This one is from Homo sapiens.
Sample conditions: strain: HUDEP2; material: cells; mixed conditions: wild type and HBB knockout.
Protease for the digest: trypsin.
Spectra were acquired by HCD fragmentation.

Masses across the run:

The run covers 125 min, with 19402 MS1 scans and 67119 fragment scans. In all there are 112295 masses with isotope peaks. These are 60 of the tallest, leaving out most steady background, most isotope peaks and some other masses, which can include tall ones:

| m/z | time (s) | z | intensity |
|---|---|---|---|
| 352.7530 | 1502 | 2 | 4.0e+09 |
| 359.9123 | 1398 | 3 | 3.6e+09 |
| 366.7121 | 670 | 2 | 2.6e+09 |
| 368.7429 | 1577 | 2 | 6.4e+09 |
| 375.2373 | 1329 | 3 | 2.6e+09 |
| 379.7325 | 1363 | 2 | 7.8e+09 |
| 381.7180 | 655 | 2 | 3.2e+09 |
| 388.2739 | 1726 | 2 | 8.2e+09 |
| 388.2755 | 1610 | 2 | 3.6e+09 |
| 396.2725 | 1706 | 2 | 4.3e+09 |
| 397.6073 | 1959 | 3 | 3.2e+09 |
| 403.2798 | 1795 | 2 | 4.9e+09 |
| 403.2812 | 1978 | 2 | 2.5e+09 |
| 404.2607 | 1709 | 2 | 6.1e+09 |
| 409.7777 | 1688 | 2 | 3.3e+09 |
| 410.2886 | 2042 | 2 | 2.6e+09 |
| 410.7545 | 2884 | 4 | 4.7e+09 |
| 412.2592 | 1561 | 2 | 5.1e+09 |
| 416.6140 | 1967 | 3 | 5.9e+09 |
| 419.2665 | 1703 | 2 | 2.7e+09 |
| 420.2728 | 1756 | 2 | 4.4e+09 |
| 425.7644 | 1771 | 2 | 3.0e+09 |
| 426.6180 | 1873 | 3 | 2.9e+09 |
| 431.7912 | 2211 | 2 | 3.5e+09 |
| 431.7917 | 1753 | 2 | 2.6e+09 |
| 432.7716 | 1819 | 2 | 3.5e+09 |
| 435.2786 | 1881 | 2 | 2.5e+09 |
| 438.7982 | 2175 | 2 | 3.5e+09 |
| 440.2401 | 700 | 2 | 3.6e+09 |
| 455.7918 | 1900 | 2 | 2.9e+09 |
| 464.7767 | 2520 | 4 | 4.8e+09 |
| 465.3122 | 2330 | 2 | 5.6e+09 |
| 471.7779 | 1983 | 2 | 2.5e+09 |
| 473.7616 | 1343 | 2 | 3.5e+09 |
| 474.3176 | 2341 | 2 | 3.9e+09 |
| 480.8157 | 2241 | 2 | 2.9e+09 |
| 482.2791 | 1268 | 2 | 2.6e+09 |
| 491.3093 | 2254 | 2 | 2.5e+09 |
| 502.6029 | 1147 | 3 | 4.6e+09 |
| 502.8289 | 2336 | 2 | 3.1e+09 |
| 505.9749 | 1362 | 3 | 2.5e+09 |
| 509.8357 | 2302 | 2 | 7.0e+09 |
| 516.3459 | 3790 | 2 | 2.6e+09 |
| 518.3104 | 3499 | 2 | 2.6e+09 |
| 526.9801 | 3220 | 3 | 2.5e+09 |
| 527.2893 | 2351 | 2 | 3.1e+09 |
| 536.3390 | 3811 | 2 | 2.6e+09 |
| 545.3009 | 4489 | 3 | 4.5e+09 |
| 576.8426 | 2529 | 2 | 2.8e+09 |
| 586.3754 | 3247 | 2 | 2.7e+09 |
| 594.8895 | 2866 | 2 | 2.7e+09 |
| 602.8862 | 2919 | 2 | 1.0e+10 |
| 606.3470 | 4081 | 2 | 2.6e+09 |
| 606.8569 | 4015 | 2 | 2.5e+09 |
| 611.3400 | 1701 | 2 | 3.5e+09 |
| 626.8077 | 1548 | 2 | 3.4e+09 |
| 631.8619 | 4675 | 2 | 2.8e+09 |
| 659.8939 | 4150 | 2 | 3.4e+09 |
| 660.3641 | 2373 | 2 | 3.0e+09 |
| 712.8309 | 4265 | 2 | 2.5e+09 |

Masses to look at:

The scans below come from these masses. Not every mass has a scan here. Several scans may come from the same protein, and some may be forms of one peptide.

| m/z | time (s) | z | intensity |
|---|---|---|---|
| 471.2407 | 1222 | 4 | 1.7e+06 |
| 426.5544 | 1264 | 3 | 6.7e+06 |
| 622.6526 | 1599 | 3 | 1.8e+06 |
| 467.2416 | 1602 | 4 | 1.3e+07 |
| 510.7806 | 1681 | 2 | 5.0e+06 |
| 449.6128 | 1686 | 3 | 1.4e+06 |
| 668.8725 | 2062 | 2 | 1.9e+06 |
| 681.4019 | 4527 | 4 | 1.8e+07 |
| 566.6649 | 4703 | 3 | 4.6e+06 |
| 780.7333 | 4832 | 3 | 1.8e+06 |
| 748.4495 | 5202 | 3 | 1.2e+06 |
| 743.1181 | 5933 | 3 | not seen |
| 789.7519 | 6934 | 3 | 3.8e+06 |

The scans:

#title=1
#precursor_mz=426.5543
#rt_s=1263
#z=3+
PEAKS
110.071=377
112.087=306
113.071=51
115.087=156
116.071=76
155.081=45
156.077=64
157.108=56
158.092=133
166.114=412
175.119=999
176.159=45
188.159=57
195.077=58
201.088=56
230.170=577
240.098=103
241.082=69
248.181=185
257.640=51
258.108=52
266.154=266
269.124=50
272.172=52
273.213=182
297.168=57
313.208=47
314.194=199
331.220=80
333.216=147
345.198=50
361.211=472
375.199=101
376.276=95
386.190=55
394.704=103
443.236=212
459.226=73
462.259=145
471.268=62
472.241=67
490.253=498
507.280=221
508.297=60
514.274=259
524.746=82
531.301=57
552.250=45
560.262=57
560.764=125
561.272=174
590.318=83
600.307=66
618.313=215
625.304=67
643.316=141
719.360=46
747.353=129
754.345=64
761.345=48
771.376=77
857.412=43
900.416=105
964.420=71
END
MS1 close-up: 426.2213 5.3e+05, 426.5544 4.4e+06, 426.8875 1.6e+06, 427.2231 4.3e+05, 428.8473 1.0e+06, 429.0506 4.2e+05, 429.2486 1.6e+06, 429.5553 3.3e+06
Peptide call: [TMT6plex]-MEQEAERR
How sure: firm, 99%
Fragment annotation: 175.119 -> y1; 331.220 -> y2; 166.114 -> y2++; 531.301 -> y4; 266.154 -> y4++; 394.704 -> y6++; 459.226 -> y7++; 361.211 -> b1; 490.253 -> b2; 618.313 -> b3; 747.353 -> b4; 157.108 -> y1-H2O; 158.092 -> y1-NH3; 313.208 -> y2-H2O; 314.194 -> y2-NH3; 443.236 -> y3-NH3; 514.274 -> y4-NH3; 257.640 -> y4-NH3++; 643.316 -> y5-NH3; 771.376 -> y6-NH3; 386.190 -> y6-NH3++; 900.416 -> y7-NH3; 472.241 -> b2-H2O; 600.307 -> b3-H2O; 333.216 -> a1; 462.259 -> a2; 590.318 -> a3; 719.360 -> a4; 201.088 -> int EA; 240.098 -> int EQ-H2O; 258.108 -> int EQ; 112.087 -> imm. R-NH3; 230.170 -> cleaved tag

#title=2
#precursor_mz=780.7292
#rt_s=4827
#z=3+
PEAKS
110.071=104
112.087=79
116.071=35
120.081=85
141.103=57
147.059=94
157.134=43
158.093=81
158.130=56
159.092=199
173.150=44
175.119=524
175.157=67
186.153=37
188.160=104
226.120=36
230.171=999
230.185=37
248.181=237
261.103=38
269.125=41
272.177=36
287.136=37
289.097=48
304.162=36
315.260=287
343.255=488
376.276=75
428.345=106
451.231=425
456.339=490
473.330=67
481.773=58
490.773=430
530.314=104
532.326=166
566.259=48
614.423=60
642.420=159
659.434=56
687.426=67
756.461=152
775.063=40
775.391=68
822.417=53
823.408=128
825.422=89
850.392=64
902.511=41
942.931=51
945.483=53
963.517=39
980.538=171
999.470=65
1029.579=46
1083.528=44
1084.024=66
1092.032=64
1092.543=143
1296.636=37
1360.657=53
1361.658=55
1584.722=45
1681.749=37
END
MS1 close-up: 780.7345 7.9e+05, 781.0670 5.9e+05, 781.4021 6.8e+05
Peptide call: [+229.1629]-LLWNC[+71.0371]NSNDGK[+229.1629]DFER
How sure: good, 90%
Fragment annotation: 175.119 -> y1; 304.162 -> y2; 451.231 -> y3; 226.120 -> y3++; 566.259 -> y4; 980.538 -> y6; 490.773 -> y6++; 1296.636 -> y9; 1584.722 -> y11; 942.931 -> y13++; 999.470 -> y14++; 343.255 -> b1; 456.339 -> b2; 642.420 -> b3; 756.461 -> b4; 1360.657 -> b9; 945.483 -> b12++; 158.093 -> y1-NH3; 287.136 -> y2-NH3; 963.517 -> y6-NH3; 1681.749 -> y12-NH3; 315.260 -> a1; 428.345 -> a2; 614.423 -> a3; 775.063 -> precursor-NH3+++; 261.103 -> int NC[+71.0371]-CO; 289.097 -> int NC[+71.0371]; 530.314 -> int DGK[+229.1629]; 112.087 -> imm. R-NH3; 120.081 -> imm. F; 159.092 -> imm. W; 230.171 -> cleaved tag; 775.391 -> precursor-NH3+++ isotope; 1361.658 -> b9 isotope

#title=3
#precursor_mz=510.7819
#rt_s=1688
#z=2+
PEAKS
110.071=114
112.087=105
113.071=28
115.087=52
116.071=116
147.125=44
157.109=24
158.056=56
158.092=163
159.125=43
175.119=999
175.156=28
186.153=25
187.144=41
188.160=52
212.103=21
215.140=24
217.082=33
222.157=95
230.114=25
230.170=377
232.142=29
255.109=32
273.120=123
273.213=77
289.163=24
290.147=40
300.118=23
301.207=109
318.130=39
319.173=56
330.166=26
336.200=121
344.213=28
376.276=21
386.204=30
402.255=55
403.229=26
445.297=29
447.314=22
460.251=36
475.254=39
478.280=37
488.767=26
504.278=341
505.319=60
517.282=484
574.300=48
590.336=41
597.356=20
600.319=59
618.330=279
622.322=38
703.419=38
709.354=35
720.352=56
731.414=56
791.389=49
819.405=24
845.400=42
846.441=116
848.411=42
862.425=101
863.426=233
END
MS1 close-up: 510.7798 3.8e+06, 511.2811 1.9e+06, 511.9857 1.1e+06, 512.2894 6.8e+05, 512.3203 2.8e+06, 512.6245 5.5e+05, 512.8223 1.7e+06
Peptide call: [TMT6plex]-ATDTLDR
How sure: firm, 99%
Fragment annotation: 175.119 -> y1; 290.147 -> y2; 403.229 -> y3; 504.278 -> y4; 720.352 -> y6; 301.207 -> b1; 402.255 -> b2; 517.282 -> b3; 618.330 -> b4; 731.414 -> b5; 846.441 -> b6; 157.109 -> y1-H2O; 158.092 -> y1-NH3; 273.120 -> y2-NH3; 386.204 -> y3-NH3; 600.319 -> b4-H2O; 273.213 -> a1; 590.336 -> a4; 703.419 -> a5; 187.144 -> int TL-CO; 215.140 -> int TL; 217.082 -> int TD; 300.118 -> int TDT-H2O; 318.130 -> int TDT; 330.166 -> int DTL; 112.087 -> imm. R-NH3; 230.170 -> cleaved tag

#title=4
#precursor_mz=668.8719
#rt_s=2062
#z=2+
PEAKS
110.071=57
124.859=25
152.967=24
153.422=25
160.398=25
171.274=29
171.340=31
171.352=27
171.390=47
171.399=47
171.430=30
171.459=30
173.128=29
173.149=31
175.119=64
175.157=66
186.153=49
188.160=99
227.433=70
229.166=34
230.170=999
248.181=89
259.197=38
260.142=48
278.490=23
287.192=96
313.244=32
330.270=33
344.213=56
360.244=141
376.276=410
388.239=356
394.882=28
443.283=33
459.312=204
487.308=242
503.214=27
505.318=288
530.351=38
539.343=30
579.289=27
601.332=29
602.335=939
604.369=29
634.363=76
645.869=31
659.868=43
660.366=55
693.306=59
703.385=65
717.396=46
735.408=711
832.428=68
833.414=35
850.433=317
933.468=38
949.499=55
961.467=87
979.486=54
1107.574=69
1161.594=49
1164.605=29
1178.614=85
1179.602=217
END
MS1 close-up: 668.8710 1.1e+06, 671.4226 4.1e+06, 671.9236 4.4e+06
Peptide call: [TMT6plex]-GTVN[Deamidated]TEEK[TMT6plex]
How sure: firm, 99%
Fragment annotation: 376.276 -> y1; 505.318 -> y2; 634.363 -> y3; 735.408 -> y4; 850.433 -> y5; 949.499 -> y6; 287.192 -> b1; 388.239 -> b2; 487.308 -> b3; 602.335 -> b4; 703.385 -> b5; 832.428 -> b6; 961.467 -> b7; 717.396 -> y4-H2O; 833.414 -> y5-NH3; 259.197 -> a1; 360.244 -> a2; 459.312 -> a3; 933.468 -> a7; 659.868 -> precursor-H2O++; 230.170 -> cleaved tag; 660.366 -> precursor-H2O++ isotope

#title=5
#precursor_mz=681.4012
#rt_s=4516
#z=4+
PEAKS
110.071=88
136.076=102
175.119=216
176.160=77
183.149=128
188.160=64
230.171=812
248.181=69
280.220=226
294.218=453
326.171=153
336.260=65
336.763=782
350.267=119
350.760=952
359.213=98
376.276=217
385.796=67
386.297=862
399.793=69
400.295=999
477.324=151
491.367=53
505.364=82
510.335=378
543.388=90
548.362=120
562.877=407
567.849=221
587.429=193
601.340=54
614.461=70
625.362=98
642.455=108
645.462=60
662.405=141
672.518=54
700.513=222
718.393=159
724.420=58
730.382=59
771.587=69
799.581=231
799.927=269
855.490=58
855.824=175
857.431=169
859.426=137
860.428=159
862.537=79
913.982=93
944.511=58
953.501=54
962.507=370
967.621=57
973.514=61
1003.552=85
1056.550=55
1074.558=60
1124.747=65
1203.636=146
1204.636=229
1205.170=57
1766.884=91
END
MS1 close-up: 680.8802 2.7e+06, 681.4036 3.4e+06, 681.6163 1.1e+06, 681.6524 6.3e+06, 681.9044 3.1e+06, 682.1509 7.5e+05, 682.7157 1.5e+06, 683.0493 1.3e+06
Peptide call: [TMT6plex]-K[TMT6plex]LVPLDYGEDDK[TMT6plex]NATK[TMT6plex]
How sure: firm, 99%
Fragment annotation: 376.276 -> y1; 477.324 -> y2; 548.362 -> y3; 662.405 -> y4; 510.335 -> y5++; 567.849 -> y6++; 625.362 -> y7++; 718.393 -> y9++; 799.927 -> y10++; 913.982 -> y12++; 962.507 -> y13++; 587.429 -> b1; 294.218 -> b1++; 700.513 -> b2; 350.760 -> b2++; 799.581 -> b3; 400.295 -> b3++; 505.364 -> b5++; 1124.747 -> b6; 562.877 -> b6++; 953.501 -> y13-H2O++; 672.518 -> a2; 771.587 -> a3; 326.171 -> int PLD; 136.076 -> imm. Y; 230.171 -> cleaved tag

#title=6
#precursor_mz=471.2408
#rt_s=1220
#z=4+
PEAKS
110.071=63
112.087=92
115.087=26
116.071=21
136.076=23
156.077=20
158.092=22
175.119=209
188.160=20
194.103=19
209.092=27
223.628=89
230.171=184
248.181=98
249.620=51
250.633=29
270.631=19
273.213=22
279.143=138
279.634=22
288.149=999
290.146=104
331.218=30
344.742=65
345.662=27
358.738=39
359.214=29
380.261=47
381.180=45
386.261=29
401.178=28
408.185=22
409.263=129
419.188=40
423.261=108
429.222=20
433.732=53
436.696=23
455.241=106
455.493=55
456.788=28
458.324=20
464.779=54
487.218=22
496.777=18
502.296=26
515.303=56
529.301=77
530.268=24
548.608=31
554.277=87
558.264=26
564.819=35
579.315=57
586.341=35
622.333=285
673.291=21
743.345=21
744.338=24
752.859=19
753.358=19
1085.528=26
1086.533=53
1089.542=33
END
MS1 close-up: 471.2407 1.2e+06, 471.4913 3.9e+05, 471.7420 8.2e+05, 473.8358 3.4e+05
Peptide call: [TMT6plex]-EK[TMT6plex]EM[Oxidation]EADERDR
How sure: firm, 99%
Fragment annotation: 175.119 -> y1; 290.146 -> y2; 223.628 -> y3++; 288.149 -> y4++; 345.662 -> y5++; 381.180 -> y6++; 359.214 -> b1; 358.738 -> b2++; 423.261 -> b3++; 496.777 -> b4++; 158.092 -> y1-NH3; 429.222 -> y3-NH3; 558.264 -> y4-NH3; 279.143 -> y4-H2O++; 279.634 -> y4-NH3++; 673.291 -> y5-NH3; 743.345 -> y6-H2O; 436.696 -> y7-H2O++; 753.358 -> y10-H2O++; 331.218 -> a1; 455.241 -> precursor-CH4SO++++; 401.178 -> int DER; 112.087 -> imm. R-NH3; 230.171 -> cleaved tag; 455.493 -> precursor-CH4SO++++ isotope

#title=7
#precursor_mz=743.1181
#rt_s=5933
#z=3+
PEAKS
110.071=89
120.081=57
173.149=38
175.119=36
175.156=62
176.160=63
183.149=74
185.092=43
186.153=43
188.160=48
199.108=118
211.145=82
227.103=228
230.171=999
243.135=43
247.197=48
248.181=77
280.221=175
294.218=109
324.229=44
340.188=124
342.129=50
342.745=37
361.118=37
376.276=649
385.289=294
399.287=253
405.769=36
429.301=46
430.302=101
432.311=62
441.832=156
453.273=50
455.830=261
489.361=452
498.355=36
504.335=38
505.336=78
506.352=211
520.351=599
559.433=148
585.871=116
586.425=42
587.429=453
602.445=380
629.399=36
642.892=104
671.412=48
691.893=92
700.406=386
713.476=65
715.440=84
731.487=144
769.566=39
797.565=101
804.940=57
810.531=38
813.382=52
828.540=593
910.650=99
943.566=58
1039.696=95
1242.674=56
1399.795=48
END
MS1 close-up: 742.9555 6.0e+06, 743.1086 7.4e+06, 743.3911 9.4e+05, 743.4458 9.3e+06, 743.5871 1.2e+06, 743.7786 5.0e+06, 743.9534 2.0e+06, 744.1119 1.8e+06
Peptide call: [TMT6plex]-K[TMT6plex]PLLEMNDPELLK[TMT6plex]
How sure: firm, 99%
Fragment annotation: 376.276 -> y1; 489.361 -> y2; 602.445 -> y3; 731.487 -> y4; 828.540 -> y5; 943.566 -> y6; 587.429 -> b1; 294.218 -> b1++; 342.745 -> b2++; 797.565 -> b3; 399.287 -> b3++; 910.650 -> b4; 455.830 -> b4++; 1039.696 -> b5; 520.351 -> b5++; 585.871 -> b6++; 642.892 -> b7++; 1399.795 -> b8; 700.406 -> b8++; 713.476 -> y4-H2O; 810.531 -> y5-H2O; 405.769 -> y5-H2O++; 691.893 -> b8-NH3++; 804.940 -> b10-NH3++; 559.433 -> a1; 769.566 -> a3; 183.149 -> int PL-CO; 199.108 -> int PE-CO; 211.145 -> int PL; 227.103 -> int PE; 243.135 -> int LE; 324.229 -> int PLL; 340.188 -> int PEL; 342.129 -> int DPE; 361.118 -> int MND; 453.273 -> int PLLE; 230.171 -> cleaved tag

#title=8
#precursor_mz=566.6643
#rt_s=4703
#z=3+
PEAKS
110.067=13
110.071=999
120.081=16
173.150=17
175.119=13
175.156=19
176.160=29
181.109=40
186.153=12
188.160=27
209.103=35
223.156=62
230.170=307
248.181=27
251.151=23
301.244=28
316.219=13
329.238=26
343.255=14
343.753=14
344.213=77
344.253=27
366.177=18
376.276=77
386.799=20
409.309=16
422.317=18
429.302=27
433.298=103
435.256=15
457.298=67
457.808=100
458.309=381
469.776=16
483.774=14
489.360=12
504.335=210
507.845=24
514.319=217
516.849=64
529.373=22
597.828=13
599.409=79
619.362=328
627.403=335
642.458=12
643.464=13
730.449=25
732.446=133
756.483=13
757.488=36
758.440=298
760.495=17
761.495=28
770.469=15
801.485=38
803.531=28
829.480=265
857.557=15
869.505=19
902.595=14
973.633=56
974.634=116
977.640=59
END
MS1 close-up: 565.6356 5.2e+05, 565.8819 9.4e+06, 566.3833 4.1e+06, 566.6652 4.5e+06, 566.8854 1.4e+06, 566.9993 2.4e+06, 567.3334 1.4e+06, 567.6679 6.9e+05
Peptide call: [TMT6plex]-NIGIMAHIDAGK[TMT6plex]
How sure: firm, 99%
Fragment annotation: 376.276 -> y1; 433.298 -> y2; 504.335 -> y3; 619.362 -> y4; 732.446 -> y5; 869.505 -> y6; 435.256 -> y6++; 344.213 -> b1; 457.298 -> b2; 514.319 -> b3; 627.403 -> b4; 758.440 -> b5; 829.480 -> b6; 483.774 -> b7++; 597.828 -> b9++; 316.219 -> a1; 429.302 -> a2; 599.409 -> a4; 730.449 -> a5; 801.485 -> a6; 181.109 -> int AH-CO; 209.103 -> int AH; 223.156 -> int HI-CO; 251.151 -> int HI; 366.177 -> int HID; 110.071 -> imm. H; 230.170 -> cleaved tag

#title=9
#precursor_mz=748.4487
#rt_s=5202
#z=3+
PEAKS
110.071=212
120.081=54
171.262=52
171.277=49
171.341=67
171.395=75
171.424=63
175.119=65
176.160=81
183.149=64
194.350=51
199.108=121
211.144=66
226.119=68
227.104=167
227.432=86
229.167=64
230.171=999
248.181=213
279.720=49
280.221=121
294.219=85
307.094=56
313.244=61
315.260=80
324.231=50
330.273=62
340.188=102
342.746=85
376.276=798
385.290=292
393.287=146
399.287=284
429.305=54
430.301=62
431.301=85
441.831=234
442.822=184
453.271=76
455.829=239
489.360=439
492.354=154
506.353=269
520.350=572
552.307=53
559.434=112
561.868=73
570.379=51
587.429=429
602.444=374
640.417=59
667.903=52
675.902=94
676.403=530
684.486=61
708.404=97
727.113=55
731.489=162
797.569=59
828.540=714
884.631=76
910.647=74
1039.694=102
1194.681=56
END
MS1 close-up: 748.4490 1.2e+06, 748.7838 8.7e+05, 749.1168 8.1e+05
Against scan 7, the neutral mass is about 15.99 Da heavier. Shared peaks include scan 7's b4++, b5, b5++, y1, y2, y3, y4 and y5. Moved by the same mass, divided by the ion's charge: that scan's b8++ to 708.404.
Peptide call: [TMT6plex]-K[TMT6plex]PLLEM[Oxidation]NDPELLK[TMT6plex]
How sure: firm, 99%
Fragment annotation: 376.276 -> y1; 489.360 -> y2; 602.444 -> y3; 731.489 -> y4; 828.540 -> y5; 587.429 -> b1; 294.219 -> b1++; 684.486 -> b2; 342.746 -> b2++; 797.569 -> b3; 399.287 -> b3++; 910.647 -> b4; 455.829 -> b4++; 1039.694 -> b5; 520.350 -> b5++; 708.404 -> b8++; 559.434 -> a1; 727.113 -> precursor-CH4SO+++; 183.149 -> int PL-CO; 199.108 -> int PE-CO; 211.144 -> int PL; 227.104 -> int PE; 324.231 -> int PLL; 340.188 -> int PEL; 453.271 -> int PLLE; 230.171 -> cleaved tag

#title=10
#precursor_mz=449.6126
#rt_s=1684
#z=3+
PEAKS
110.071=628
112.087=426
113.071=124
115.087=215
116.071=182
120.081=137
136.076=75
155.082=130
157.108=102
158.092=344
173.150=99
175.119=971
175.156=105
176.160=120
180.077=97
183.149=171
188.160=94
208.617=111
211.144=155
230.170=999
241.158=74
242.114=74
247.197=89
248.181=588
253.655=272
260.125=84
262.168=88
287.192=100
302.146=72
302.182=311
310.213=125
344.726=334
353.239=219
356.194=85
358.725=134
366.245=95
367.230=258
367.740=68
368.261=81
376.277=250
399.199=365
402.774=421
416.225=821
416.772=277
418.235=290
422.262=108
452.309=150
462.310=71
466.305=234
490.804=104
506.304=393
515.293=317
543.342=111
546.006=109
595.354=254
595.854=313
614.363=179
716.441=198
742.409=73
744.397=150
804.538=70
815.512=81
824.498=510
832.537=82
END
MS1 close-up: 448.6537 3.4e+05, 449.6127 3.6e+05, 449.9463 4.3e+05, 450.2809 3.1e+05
Peptide call: [TMT6plex]-HRPLVVPGSR
How sure: firm, 99%
Fragment annotation: 175.119 -> y1; 416.225 -> y4; 208.617 -> y4++; 515.293 -> y5; 614.363 -> y6; 824.498 -> y8; 490.804 -> y9++; 367.230 -> b1; 262.168 -> b2++; 832.537 -> b5; 416.772 -> b5++; 466.305 -> b6++; 543.342 -> b8++; 157.108 -> y1-H2O; 158.092 -> y1-NH3; 302.146 -> y3-NH3; 399.199 -> y4-NH3; 506.304 -> b2-NH3; 253.655 -> b2-NH3++; 302.182 -> b3-NH3++; 716.441 -> b4-NH3; 358.725 -> b4-NH3++; 815.512 -> b5-NH3; 804.538 -> a5; 155.082 -> int PG; 183.149 -> int PL-CO; 211.144 -> int PL; 242.114 -> int PGS; 310.213 -> int PLV; 110.071 -> imm. H; 112.087 -> imm. R-NH3; 230.170 -> cleaved tag

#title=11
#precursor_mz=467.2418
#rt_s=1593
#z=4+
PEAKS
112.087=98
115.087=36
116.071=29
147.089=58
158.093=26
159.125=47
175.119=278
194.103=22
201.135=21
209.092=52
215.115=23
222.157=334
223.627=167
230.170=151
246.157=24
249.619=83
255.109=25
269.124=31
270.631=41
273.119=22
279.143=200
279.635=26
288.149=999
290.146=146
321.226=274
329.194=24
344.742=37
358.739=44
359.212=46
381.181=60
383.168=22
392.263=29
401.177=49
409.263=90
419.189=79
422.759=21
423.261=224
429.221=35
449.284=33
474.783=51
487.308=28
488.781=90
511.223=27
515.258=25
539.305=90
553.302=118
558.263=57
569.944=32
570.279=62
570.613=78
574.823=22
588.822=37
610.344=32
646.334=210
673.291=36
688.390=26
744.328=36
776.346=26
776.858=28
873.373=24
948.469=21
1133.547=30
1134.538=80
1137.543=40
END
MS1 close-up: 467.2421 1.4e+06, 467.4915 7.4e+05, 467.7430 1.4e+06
Compared with scan 6, the neutral mass is about 16.00 Da lighter. Shared peaks include that scan's b1, b2++, b3++, y1, y2, y3++, y4++ and y6++. Moved by the same mass, divided by the ion's charge: scan 6's b4++ to 488.781.
Peptide call: [TMT6plex]-EK[TMT6plex]EMEADERDR
How sure: firm, 99%
Fragment annotation: 175.119 -> y1; 290.146 -> y2; 223.627 -> y3++; 288.149 -> y4++; 381.181 -> y6++; 511.223 -> y8++; 359.212 -> b1; 358.739 -> b2++; 423.261 -> b3++; 488.781 -> b4++; 553.302 -> b5++; 588.822 -> b6++; 646.334 -> b7++; 158.093 -> y1-NH3; 273.119 -> y2-NH3; 429.221 -> y3-NH3; 215.115 -> y3-NH3++; 558.263 -> y4-NH3; 279.143 -> y4-H2O++; 279.635 -> y4-NH3++; 673.291 -> y5-NH3; 744.328 -> y6-NH3; 873.373 -> y7-NH3; 383.168 -> int DER-H2O; 401.177 -> int DER; 487.308 -> int K[TMT6plex]E; 112.087 -> imm. R-NH3; 230.170 -> cleaved tag

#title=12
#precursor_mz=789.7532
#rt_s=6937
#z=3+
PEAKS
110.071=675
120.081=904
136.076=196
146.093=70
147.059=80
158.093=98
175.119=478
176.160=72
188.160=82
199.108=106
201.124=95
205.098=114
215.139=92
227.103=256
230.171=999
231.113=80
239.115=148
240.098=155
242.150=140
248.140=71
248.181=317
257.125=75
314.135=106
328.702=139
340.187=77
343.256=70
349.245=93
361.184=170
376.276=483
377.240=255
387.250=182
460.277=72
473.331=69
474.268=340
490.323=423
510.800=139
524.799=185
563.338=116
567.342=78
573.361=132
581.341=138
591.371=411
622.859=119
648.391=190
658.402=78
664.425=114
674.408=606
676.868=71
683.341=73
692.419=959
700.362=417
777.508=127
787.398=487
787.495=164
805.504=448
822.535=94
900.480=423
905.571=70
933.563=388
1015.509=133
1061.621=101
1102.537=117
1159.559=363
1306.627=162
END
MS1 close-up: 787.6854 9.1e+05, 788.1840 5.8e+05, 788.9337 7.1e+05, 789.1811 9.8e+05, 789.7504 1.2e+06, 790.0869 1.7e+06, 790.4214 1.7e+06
Peptide call: [TMT6plex]-FLTTLQQFGSDISPEIGER
How sure: firm, 99%
Fragment annotation: 175.119 -> y1; 361.184 -> y3; 474.268 -> y4; 700.362 -> y6; 787.398 -> y7; 900.480 -> y8; 1015.509 -> y9; 1102.537 -> y10; 1159.559 -> y11; 1306.627 -> y12; 377.240 -> b1; 490.323 -> b2; 591.371 -> b3; 692.419 -> b4; 805.504 -> b5; 933.563 -> b6; 1061.621 -> b7; 158.093 -> y1-NH3; 683.341 -> y6-NH3; 573.361 -> b3-H2O; 674.408 -> b4-H2O; 787.495 -> b5-H2O; 349.245 -> a1; 664.425 -> a4; 777.508 -> a5; 905.571 -> a6; 199.108 -> int PE-CO; 201.124 -> int IS; 205.098 -> int FG; 215.139 -> int LT; 227.103 -> int PE; 242.150 -> int LQ; 257.125 -> int QQ; 314.135 -> int SPE; 340.187 -> int PEI; 120.081 -> imm. F; 230.171 -> cleaved tag

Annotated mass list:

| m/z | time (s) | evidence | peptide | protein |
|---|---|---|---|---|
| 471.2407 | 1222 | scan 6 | [TMT6plex]-EK[TMT6plex]EM[Oxidation]EADERDR | RBM25 |
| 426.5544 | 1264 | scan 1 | [TMT6plex]-MEQEAERR | RBM25 |
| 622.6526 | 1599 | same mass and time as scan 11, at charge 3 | [TMT6plex]-EK[TMT6plex]EMEADERDR | RBM25 |
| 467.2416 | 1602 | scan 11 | [TMT6plex]-EK[TMT6plex]EMEADERDR | RBM25 |
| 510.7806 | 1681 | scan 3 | [TMT6plex]-ATDTLDR | GFM2 |
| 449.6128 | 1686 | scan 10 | [TMT6plex]-HRPLVVPGSR | CBFA2T3 |
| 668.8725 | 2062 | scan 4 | [TMT6plex]-GTVN[Deamidated]TEEK[TMT6plex] | RBM25 |
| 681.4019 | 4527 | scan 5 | [TMT6plex]-K[TMT6plex]LVPLDYGEDDK[TMT6plex]NATK[TMT6plex] | RBM25 |
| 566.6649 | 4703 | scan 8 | [TMT6plex]-NIGIMAHIDAGK[TMT6plex] | GFM2 |
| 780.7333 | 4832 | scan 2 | [+229.1629]-LLWNC[+71.0371]NSNDGK[+229.1629]DFER | GFM2 |
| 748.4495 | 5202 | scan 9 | [TMT6plex]-K[TMT6plex]PLLEM[Oxidation]NDPELLK[TMT6plex] | GFM2 |
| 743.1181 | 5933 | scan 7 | [TMT6plex]-K[TMT6plex]PLLEMNDPELLK[TMT6plex] | GFM2 |
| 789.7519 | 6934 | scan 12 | [TMT6plex]-FLTTLQQFGSDISPEIGER | CBFA2T3 |

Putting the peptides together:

- Scans 1, 4, 5, 6 and 11: 4 peptides of RNA-binding protein 25 (RBM25, P49756). These scans cover residues 526-536, 565-572 and 711-734 of its 843 residues.
- Scans 2, 3, 7, 8 and 9: 4 peptides of Ribosome-releasing factor 2, mitochondrial (GFM2, Q969S9). These scans cover residues 72-83, 244-271 and 574-580 of its 779 residues.
- Scans 10 and 12: 2 peptides of Protein CBFA2T3 (CBFA2T3, O75081). These scans cover residues 180-198 and 369-378 of its 653 residues.